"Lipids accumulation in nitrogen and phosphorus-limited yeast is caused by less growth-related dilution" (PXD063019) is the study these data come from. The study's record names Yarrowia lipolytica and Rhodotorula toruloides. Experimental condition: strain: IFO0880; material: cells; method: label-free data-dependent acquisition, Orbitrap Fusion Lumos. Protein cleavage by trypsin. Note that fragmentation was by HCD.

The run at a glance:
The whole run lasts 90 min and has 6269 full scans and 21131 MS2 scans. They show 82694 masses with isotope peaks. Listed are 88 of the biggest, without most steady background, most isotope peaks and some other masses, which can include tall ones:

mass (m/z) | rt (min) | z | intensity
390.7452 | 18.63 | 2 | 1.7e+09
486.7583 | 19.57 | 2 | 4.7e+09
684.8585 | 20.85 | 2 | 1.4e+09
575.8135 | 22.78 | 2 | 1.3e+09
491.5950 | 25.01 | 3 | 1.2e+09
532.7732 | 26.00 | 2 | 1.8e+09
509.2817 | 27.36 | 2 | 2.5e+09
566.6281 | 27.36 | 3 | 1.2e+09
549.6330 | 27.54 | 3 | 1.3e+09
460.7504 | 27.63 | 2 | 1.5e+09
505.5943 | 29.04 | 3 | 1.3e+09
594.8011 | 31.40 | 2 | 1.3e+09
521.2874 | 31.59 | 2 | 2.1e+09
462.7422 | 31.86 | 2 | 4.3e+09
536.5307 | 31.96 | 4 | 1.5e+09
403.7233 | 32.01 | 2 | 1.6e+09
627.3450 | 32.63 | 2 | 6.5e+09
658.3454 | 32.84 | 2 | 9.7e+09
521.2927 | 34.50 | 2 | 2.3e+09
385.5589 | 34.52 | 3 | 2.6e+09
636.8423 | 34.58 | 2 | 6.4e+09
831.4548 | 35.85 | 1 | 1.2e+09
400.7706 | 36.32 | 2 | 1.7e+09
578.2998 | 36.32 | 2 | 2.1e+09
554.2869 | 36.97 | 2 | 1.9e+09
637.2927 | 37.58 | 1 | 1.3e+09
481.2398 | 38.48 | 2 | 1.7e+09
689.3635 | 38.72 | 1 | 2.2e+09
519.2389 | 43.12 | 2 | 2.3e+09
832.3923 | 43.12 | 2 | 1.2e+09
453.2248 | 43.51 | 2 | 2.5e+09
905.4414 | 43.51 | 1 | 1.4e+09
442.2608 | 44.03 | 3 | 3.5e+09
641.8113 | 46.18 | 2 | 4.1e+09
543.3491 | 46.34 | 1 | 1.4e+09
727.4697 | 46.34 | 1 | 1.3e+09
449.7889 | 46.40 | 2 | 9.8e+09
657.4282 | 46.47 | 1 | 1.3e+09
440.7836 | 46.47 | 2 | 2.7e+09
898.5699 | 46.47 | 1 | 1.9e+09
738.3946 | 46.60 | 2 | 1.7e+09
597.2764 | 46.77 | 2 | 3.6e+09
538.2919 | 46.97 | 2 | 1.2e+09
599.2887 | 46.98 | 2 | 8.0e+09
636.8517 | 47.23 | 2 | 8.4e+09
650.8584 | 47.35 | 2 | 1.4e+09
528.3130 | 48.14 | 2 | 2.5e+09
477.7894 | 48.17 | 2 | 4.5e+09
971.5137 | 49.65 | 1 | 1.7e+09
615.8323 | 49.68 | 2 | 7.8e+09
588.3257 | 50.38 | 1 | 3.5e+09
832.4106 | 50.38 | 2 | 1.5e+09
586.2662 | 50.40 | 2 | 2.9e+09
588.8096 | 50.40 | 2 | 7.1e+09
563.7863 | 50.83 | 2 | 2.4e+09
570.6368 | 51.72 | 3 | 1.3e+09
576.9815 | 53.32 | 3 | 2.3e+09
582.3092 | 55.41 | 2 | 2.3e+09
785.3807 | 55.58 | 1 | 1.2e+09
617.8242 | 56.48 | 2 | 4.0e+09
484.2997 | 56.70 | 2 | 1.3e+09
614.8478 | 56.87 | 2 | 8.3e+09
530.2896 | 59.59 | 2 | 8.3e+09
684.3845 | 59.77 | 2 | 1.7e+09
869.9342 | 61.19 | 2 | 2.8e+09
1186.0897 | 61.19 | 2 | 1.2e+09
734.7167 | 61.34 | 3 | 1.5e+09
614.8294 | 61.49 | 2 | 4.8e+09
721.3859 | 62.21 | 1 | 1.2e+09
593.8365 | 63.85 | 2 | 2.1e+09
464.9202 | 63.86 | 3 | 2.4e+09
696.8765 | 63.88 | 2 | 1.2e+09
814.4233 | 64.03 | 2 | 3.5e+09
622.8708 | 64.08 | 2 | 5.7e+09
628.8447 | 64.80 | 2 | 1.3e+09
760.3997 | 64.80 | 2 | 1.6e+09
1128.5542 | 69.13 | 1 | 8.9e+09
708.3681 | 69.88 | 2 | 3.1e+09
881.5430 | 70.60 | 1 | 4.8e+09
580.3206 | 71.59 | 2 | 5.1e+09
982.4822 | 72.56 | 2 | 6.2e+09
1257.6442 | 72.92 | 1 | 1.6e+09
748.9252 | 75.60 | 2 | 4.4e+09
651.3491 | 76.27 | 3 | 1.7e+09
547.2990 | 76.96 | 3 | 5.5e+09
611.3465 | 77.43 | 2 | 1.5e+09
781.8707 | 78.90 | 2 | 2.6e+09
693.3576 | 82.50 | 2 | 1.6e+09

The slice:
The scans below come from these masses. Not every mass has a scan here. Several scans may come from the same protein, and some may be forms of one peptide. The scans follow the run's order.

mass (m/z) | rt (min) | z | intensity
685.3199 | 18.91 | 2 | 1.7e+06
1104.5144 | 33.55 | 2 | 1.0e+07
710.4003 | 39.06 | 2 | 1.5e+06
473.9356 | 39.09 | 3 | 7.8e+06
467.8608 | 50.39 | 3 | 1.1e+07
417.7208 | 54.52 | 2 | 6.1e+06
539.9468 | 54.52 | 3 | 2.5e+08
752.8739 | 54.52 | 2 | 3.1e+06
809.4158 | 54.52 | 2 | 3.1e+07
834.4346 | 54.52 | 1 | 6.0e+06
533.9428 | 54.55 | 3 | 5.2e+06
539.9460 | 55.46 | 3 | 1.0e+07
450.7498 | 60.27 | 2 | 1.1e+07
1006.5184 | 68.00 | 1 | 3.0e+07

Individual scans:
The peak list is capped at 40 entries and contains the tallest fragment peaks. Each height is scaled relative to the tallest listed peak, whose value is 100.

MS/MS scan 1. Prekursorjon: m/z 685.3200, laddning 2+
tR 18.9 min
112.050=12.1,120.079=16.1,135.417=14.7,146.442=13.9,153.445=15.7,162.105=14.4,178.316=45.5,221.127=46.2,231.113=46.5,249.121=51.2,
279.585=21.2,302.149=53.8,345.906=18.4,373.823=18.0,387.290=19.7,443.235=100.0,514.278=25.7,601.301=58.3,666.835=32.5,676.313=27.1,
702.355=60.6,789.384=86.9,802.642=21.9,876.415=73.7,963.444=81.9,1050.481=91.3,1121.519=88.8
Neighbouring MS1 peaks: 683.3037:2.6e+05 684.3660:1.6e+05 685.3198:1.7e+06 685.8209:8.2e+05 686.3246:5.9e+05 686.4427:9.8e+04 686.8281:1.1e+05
What each peak is: 443.235 is y(4); 514.278 is y(5) +A; 601.301 is y(6) +S; 702.355 is y(7) +T; 789.384 is y(8) +S; 876.415 is y(9) +S; 963.444 is y(10) +S; 1050.481 is y(11) +S; 1121.519 is y(12) +A; 249.121 is b(2) +FT; 231.113 is b(2)-H2O; 302.149 is b(3)-H2O; 221.127 is a(2); 676.313 is parent-H2O²⁺; 120.079 is Imm-F
Possible peptides:
1. FTASSSSTSAPNGR, very high, 99%
From: Mediator of RNA polymerase II transcription subunit 18 (AAT19DRAFT_11291, A0A2S9ZXS3)

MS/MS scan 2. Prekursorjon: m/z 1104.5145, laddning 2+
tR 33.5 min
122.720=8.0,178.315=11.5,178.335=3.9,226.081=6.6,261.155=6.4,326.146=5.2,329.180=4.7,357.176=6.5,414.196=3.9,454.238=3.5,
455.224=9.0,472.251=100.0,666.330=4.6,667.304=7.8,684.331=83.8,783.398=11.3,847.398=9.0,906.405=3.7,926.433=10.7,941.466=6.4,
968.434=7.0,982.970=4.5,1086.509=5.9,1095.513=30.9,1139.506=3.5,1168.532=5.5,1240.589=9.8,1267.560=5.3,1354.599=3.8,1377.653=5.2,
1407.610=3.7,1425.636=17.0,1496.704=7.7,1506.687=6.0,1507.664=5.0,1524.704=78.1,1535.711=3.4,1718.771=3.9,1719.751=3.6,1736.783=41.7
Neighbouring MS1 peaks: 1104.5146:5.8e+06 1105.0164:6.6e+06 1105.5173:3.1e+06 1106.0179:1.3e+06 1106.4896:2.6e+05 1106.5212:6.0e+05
What each peak is: 261.155 is y(2) +NK; 472.251 is y(4) +PN; 684.331 is y(6) +PD; 783.398 is y(7) +V; 941.466 is y(9) +SA; 1240.589 is y(12) +GNQ; 1377.653 is y(13) +H; 1535.711 is y(15) +GT; 847.398 is y(17)²⁺ +GT; 926.433 is y(19)²⁺ +GT; 982.970 is y(20)²⁺ +I; 357.176 is b(3) +(ac)-SNI; 414.196 is b(4) +G; 968.434 is b(10); 1139.506 is b(12) +GN; 1267.560 is b(13) +Q; 1354.599 is b(14) +S; 1425.636 is b(15) +A; 1524.704 is b(16) +V; 1736.783 is b(18) +PD; 454.238 is y(4)-H2O; 455.224 is y(4)-NH3; 667.304 is y(6)-NH3; 226.081 is b(2)-H2O; 1407.610 is b(15)-H2O; 1506.687 is b(16)-H2O; 1507.664 is b(16)-NH3; 1718.771 is b(18)-H2O; 1719.751 is b(18)-NH3; 329.180 is a(3); 1496.704 is a(16); 1095.513 is parent-H2O²⁺; 326.146 is int(PNN)
Possible peptides:
1. (ac)-SNIGTGTGTHGNQSAVPDPNNK, very high, 99%
From: Uncharacterized protein (FGENESH: predicted gene_3.578, A0A0K3CGG7)

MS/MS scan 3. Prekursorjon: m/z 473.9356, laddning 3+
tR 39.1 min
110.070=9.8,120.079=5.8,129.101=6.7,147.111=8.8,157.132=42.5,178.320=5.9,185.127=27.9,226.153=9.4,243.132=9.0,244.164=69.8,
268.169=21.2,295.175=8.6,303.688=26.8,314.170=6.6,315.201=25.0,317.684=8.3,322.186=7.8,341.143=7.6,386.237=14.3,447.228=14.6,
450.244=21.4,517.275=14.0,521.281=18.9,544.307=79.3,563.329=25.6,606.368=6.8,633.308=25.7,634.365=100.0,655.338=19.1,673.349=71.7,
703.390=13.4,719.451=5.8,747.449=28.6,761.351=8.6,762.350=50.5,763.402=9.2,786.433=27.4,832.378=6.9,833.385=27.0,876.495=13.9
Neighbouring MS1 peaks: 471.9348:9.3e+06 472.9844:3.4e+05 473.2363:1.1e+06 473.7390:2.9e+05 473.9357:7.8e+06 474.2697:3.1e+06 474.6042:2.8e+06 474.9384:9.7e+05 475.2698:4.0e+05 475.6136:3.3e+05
What each peak is: 147.111 is y(1) +K; 244.164 is y(2) +P; 315.201 is y(3) +A; 386.237 is y(4) +A; 544.307 is y(6) +AS; 673.349 is y(7) +E; 786.433 is y(8) +L; 185.127 is b(2) +LA; 322.186 is b(3) +H; 450.244 is b(4) +Q; 563.329 is b(5) +L; 634.365 is b(6) +A; 317.684 is b(6)²⁺; 747.449 is b(7) +L; 876.495 is b(8) +E; 129.101 is y(1)-H2O; 226.153 is y(2)-H2O; 655.338 is y(7)-H2O; 157.132 is a(2); 606.368 is a(6); 719.451 is a(7); 243.132 is int(LE); 314.170 is int(ALE); 110.070 is Imm-H
Possible peptides:
1. LAHQLALEASAAPK, very high, 99%
From: Uncharacterized protein (FGENESH: predicted gene_3.502, A0A0K3CCB0)

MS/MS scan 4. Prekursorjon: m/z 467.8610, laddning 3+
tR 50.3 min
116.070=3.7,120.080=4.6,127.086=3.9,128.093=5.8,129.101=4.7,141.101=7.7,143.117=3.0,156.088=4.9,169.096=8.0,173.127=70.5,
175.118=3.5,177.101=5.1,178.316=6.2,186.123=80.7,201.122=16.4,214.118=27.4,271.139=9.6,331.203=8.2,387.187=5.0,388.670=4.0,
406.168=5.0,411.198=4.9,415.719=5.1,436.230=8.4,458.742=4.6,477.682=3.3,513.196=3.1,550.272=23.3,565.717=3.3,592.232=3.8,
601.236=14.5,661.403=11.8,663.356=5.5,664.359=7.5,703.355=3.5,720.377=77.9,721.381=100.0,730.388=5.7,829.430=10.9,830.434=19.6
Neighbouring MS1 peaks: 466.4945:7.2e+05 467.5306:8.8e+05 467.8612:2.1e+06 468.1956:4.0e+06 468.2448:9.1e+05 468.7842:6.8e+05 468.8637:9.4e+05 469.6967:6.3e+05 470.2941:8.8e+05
What each peak is: no assignments
Possible peptides: no confident match

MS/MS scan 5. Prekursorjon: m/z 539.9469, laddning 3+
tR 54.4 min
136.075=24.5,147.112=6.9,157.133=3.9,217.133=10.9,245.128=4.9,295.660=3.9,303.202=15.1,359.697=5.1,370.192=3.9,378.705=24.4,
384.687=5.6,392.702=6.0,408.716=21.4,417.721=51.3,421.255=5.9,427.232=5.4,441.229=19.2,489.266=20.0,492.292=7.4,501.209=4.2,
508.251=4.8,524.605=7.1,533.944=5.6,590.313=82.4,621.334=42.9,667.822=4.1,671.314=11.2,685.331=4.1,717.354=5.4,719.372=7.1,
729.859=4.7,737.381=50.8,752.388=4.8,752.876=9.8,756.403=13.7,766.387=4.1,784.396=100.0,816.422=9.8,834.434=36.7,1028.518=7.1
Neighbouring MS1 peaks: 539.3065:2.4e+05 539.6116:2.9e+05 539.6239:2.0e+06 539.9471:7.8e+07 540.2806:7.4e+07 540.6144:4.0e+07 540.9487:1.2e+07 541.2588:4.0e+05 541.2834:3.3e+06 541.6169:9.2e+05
What each peak is: 147.112 is y(1) +K; 303.202 is y(3) +GV; 489.266 is y(5) +AD; 590.313 is y(6) +T; 295.660 is y(6)²⁺; 737.381 is y(7) +F; 834.434 is y(8) +P; 417.721 is y(8)²⁺; 667.822 is y(12)²⁺; 717.354 is y(13)²⁺ +V; 752.876 is y(14)²⁺ +A; 421.255 is b(4); 492.292 is b(5) +A; 621.334 is b(6) +E; 784.396 is b(7) +Y; 392.702 is b(7)²⁺; 441.229 is b(8)²⁺ +P; 1028.518 is b(9) +F; 719.372 is y(7)-H2O; 816.422 is y(8)-H2O; 408.716 is y(8)-H2O²⁺; 766.387 is b(7)-H2O; 157.133 is a(2); 756.403 is a(7); 533.944 is parent-H2O³⁺; 217.133 is int(PF-CO); 245.128 is int(PF); 501.209 is int(HAEY); 136.075 is Imm-Y
Possible peptides:
1. LAVHAEYPFTADGVK, very high, 98%
From: Probable quinone oxidoreductase (FGENESH: predicted gene_4.134, A0A0K3CD40)

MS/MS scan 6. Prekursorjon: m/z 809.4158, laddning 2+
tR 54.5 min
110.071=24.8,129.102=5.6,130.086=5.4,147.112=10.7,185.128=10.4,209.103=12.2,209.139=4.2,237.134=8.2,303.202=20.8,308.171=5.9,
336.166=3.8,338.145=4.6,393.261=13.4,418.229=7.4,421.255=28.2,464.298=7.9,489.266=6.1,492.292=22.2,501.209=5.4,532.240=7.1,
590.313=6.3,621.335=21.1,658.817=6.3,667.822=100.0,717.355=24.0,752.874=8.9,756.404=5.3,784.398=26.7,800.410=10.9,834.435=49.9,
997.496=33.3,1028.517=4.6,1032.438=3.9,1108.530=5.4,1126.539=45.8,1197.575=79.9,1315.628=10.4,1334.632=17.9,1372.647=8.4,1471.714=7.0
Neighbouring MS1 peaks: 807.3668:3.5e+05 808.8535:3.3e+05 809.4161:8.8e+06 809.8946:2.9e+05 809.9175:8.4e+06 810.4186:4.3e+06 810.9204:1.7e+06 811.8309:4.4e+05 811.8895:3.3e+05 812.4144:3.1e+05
Same neutral mass as scan 5, at another charge and at about the same time. Recurring here: scan 5's y(1), y(3), y(5), y(6), y(8), y(12)²⁺, y(13)²⁺ and y(14)²⁺.
What each peak is: 147.112 is y(1) +K; 303.202 is y(3) +GV; 418.229 is y(4) +D; 489.266 is y(5) +A; 590.313 is y(6) +T; 834.435 is y(8) +PF; 997.496 is y(9) +Y; 1126.539 is y(10) +E; 1197.575 is y(11) +A; 1334.632 is y(12) +H; 667.822 is y(12)²⁺; 717.355 is y(13)²⁺ +V; 752.874 is y(14)²⁺ +A; 185.128 is b(2) +LA; 421.255 is b(4) +VH; 492.292 is b(5) +A; 621.335 is b(6) +E; 784.398 is b(7) +Y; 1028.517 is b(9) +PF; 1315.628 is b(12) +TAD; 1372.647 is b(13) +G; 1471.714 is b(14) +V; 129.102 is y(1)-H2O; 130.086 is y(1)-NH3; 1108.530 is y(10)-H2O; 658.817 is y(12)-H2O²⁺; 393.261 is a(4); 464.298 is a(5); 756.404 is a(7); 800.410 is parent-H2O²⁺; 209.103 is int(HA); 209.139 is int(VH-CO); 237.134 is int(VH); 308.171 is int(AVH); 338.145 is int(HAE); 501.209 is int(HAEY); 532.240 is int(PFTAD); 110.071 is Imm-H
Possible peptides:
1. LAVHAEYPFTADGVK, very high, 99%
From: Probable quinone oxidoreductase (FGENESH: predicted gene_4.134, A0A0K3CD40)

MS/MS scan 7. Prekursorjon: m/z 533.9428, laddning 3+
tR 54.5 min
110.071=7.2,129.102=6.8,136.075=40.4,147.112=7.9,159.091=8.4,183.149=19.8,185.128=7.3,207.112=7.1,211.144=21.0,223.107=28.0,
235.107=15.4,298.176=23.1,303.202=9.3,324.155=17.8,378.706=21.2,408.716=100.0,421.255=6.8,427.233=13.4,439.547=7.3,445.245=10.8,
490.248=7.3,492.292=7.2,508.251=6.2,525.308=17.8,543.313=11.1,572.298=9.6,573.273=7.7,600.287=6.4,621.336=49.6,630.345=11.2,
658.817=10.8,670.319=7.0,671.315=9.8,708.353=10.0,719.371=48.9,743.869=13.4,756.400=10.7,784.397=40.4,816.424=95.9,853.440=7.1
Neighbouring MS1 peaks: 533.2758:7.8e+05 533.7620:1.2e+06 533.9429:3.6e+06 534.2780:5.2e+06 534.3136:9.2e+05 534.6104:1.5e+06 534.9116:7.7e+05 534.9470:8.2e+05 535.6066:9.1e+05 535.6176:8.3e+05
Compared with scan 6, this peptide measures about 18.01 Da lighter. Recurring here: that scan's b(2), b(4), b(5), b(6), b(7), y(1) and y(3). Moved by the same mass, divided by the ion's charge: that scan's y(6) to 572.298, y(8) to 816.424, y(12)²⁺ to 658.817, y(13)²⁺ to 708.353, y(14)²⁺ to 743.869.
What each peak is: 147.112 is y(1) +K; 303.202 is y(3) +GV; 572.298 is y(6) +T(-h2o)AD; 719.371 is y(7) +F; 816.424 is y(8) +P; 408.716 is y(8)²⁺; 490.248 is y(9)²⁺ +Y; 658.817 is y(12)²⁺ +HAE; 439.547 is y(12)³⁺; 708.353 is y(13)²⁺ +V; 743.869 is y(14)²⁺ +A; 185.128 is b(2) +LA; 421.255 is b(4) +VH; 492.292 is b(5) +A; 621.336 is b(6) +E; 784.397 is b(7) +Y; 129.102 is y(1)-H2O; 756.400 is a(7); 110.071 is Imm-H; 136.075 is Imm-Y
Possible peptides:
1. LAVHAEYPFT(-h2o)ADGVK, low, 50%
2. LAVHAEYPFTAD(-h2o)GVK, low, 40%
The fragments leave the site open.
From: Probable quinone oxidoreductase (FGENESH: predicted gene_4.134, A0A0K3CD40)

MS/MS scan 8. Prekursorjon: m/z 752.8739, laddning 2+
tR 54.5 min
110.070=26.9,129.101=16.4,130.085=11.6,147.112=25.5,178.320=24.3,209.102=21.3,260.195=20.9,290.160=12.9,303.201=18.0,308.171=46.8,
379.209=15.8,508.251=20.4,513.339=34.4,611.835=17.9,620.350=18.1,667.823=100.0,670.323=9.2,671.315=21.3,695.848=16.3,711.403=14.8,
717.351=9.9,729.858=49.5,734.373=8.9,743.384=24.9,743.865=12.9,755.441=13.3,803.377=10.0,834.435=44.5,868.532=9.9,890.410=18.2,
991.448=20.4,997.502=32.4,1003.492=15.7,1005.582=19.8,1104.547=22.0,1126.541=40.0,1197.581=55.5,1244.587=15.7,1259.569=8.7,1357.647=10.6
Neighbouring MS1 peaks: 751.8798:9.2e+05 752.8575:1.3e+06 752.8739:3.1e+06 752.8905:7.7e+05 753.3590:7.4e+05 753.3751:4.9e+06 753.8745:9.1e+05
Compared with scan 6, this peptide measures about 113.08 Da lighter. The two peak together, so the shorter may have broken off the longer in the ion source. The peaks in common include scan 6's y(1), y(3), y(8), y(9), y(10), y(11), y(12)²⁺ and y(13)²⁺. Moved by the same mass: scan 6's b(4) to 308.171 (b(3) here), b(5) to 379.209 (b(4) here), b(6) to 508.251 (b(5) here), b(7) to 671.315 (b(6) here), b(13) to 1259.569 (b(12) here).
What each peak is: 147.112 is y(1) +K; 303.201 is y(3) +GV; 834.435 is y(8); 997.502 is y(9) +Y; 1126.541 is y(10) +E; 1197.581 is y(11) +A; 667.823 is y(12)²⁺ +H; 717.351 is y(13)²⁺ +V; 308.171 is b(3) +AVH; 379.209 is b(4) +A; 508.251 is b(5) +E; 671.315 is b(6) +Y; 1259.569 is b(12); 129.101 is y(1)-H2O; 130.085 is y(1)-NH3; 290.160 is b(3)-H2O; 743.865 is parent-H2O²⁺; 209.102 is int(HA); 110.070 is Imm-H
Possible peptides:
1. AVHAEYPFTADGVK, very high, 99%
From: Probable quinone oxidoreductase (FGENESH: predicted gene_4.134, A0A0K3CD40)

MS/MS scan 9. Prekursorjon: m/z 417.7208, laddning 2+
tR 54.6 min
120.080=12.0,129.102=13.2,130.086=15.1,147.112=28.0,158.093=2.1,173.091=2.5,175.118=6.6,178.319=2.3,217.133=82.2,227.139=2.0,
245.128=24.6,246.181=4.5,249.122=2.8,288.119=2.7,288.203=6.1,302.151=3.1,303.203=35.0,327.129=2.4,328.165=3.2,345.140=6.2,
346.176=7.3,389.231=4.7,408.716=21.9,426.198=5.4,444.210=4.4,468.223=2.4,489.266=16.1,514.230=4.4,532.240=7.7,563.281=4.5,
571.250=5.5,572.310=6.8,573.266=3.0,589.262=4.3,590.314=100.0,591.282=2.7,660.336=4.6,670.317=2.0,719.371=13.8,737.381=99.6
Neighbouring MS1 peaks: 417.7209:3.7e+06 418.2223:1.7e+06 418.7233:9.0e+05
Compared with scan 8, this peptide measures about 670.31 Da lighter. The two peak together, so the shorter may have broken off the longer in the ion source. The peaks in common include scan 8's y(1) and y(3). Moved by the same mass: scan 8's b(12) to 589.262 (b(6) here).
What each peak is: 147.112 is y(1) +K; 246.181 is y(2) +V; 303.203 is y(3) +G; 489.266 is y(5) +AD; 590.314 is y(6) +T; 737.381 is y(7) +F; 245.128 is b(2) +PF; 346.176 is b(3) +T; 532.240 is b(5) +AD; 589.262 is b(6) +G; 129.102 is y(1)-H2O; 130.086 is y(1)-NH3; 719.371 is y(7)-H2O; 328.165 is b(3)-H2O; 514.230 is b(5)-H2O; 571.250 is b(6)-H2O; 670.317 is b(7)-H2O; 217.133 is a(2); 408.716 is parent-H2O²⁺; 173.091 is int(TA); 249.122 is int(FT); 288.119 is int(TAD); 345.140 is int(TADG); 120.080 is Imm-F
Possible peptides:
1. PFTADGVK, very high, 99%
From: Probable quinone oxidoreductase (FGENESH: predicted gene_4.134, A0A0K3CD40)

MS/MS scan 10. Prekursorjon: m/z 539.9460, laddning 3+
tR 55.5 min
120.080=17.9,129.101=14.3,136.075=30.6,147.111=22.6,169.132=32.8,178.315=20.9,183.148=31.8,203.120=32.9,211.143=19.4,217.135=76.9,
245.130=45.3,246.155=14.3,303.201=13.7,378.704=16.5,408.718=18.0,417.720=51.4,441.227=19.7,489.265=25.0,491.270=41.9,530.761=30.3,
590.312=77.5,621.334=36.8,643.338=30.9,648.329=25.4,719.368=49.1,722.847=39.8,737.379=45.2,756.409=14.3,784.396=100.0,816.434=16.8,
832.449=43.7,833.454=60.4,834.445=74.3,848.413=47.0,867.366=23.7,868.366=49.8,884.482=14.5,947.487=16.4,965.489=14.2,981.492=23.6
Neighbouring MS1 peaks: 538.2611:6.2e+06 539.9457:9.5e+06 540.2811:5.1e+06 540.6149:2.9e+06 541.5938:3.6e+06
The same neutral mass as scan 6, in a different charge state. The peaks in common include that scan's b(6), b(7), y(1), y(3), y(5) and y(6).
What each peak is: 147.111 is y(1) +K; 303.201 is y(3) +GV; 489.265 is y(5) +AD; 590.312 is y(6) +T; 737.379 is y(7) +F; 417.720 is y(8)²⁺ +P; 621.334 is b(6); 784.396 is b(7) +Y; 441.227 is b(8)²⁺ +P; 129.101 is y(1)-H2O; 719.368 is y(7)-H2O; 408.718 is y(8)-H2O²⁺; 217.135 is int(PF-CO); 245.130 is int(PF); 120.080 is Imm-F; 136.075 is Imm-Y
Possible peptides:
1. LAVHAEYPFTADGVK, low, 60%
2. LAVHAEYPFSAEGVK, very low, 35%
Another sequence also explains some of the peaks.
From: Probable quinone oxidoreductase (FGENESH: predicted gene_4.134, A0A0K3CD40), if the peptide is right

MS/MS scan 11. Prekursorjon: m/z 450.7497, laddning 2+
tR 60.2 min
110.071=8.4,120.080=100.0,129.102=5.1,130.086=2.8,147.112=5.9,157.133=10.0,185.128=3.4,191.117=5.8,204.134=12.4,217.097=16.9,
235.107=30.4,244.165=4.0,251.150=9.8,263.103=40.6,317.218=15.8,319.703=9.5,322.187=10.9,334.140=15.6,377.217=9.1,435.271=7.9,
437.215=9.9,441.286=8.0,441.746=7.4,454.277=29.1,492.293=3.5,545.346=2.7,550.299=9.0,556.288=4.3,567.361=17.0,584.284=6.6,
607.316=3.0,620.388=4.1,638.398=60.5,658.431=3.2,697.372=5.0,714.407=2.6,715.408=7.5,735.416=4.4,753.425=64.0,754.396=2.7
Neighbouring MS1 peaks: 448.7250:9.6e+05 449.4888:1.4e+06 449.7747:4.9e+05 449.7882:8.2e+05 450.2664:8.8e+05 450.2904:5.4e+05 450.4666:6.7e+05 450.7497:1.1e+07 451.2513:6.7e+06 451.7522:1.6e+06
What each peak is: 147.112 is y(1) +K; 204.134 is y(2) +G; 317.218 is y(3) +L; 185.128 is b(2) +LA; 437.215 is b(4) +DH; 584.284 is b(5) +F; 697.372 is b(6) +L; 754.396 is b(7) +G; 129.102 is y(1)-H2O; 130.086 is y(1)-NH3; 157.133 is a(2); 556.288 is a(5); 441.746 is parent-H2O²⁺; 110.071 is Imm-H; 120.080 is Imm-F
Possible peptides:
1. LADHFLGK, low, 60%
2. none of these, low, 40%
From: Uncharacterized protein (B0I71DRAFT_128863, A0A1D8NQ87, Yarrowia lipolytica), if the peptide is right

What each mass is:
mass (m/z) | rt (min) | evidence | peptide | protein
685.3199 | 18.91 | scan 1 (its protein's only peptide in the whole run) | FTASSSSTSAPNGR | Mediator of RNA polymerase II transcription subunit 18 (A0A2S9ZXS3) (rests on one peptide)
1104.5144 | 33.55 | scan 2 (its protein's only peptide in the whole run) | (ac)-SNIGTGTGTHGNQSAVPDPNNK | Uncharacterized protein (A0A0K3CGG7) (rests on one peptide)
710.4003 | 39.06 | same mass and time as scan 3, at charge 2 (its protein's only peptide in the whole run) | LAHQLALEASAAPK | Uncharacterized protein (A0A0K3CCB0) (rests on one peptide)
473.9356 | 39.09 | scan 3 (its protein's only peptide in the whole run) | LAHQLALEASAAPK | Uncharacterized protein (A0A0K3CCB0) (rests on one peptide)
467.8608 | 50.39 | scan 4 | unassigned | -
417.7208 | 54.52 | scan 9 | PFTADGVK | Probable quinone oxidoreductase (A0A0K3CD40)
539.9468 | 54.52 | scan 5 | LAVHAEYPFTADGVK | Probable quinone oxidoreductase (A0A0K3CD40)
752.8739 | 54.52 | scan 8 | AVHAEYPFTADGVK | Probable quinone oxidoreductase (A0A0K3CD40)
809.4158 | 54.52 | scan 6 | LAVHAEYPFTADGVK | Probable quinone oxidoreductase (A0A0K3CD40)
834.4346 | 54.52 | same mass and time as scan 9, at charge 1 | PFTADGVK | Probable quinone oxidoreductase (A0A0K3CD40)
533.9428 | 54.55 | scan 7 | LAVHAEYPFT(-h2o)ADGVK (site uncertain) | Probable quinone oxidoreductase (A0A0K3CD40)
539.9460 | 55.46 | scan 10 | LAVHAEYPFTADGVK (uncertain) | Probable quinone oxidoreductase (A0A0K3CD40), if the peptide is right
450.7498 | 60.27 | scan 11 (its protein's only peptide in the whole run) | LADHFLGK (uncertain) | Uncharacterized protein (A0A1D8NQ87), if the peptide is right (rests on one peptide)
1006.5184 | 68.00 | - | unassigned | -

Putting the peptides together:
- Scans 5, 6, 7, 8 and 9: 3 peptides of Probable quinone oxidoreductase (FGENESH: predicted gene_4.134, A0A0K3CD40). These scans cover residues 339-353 of its 373 residues. Scan 10 may belong here too.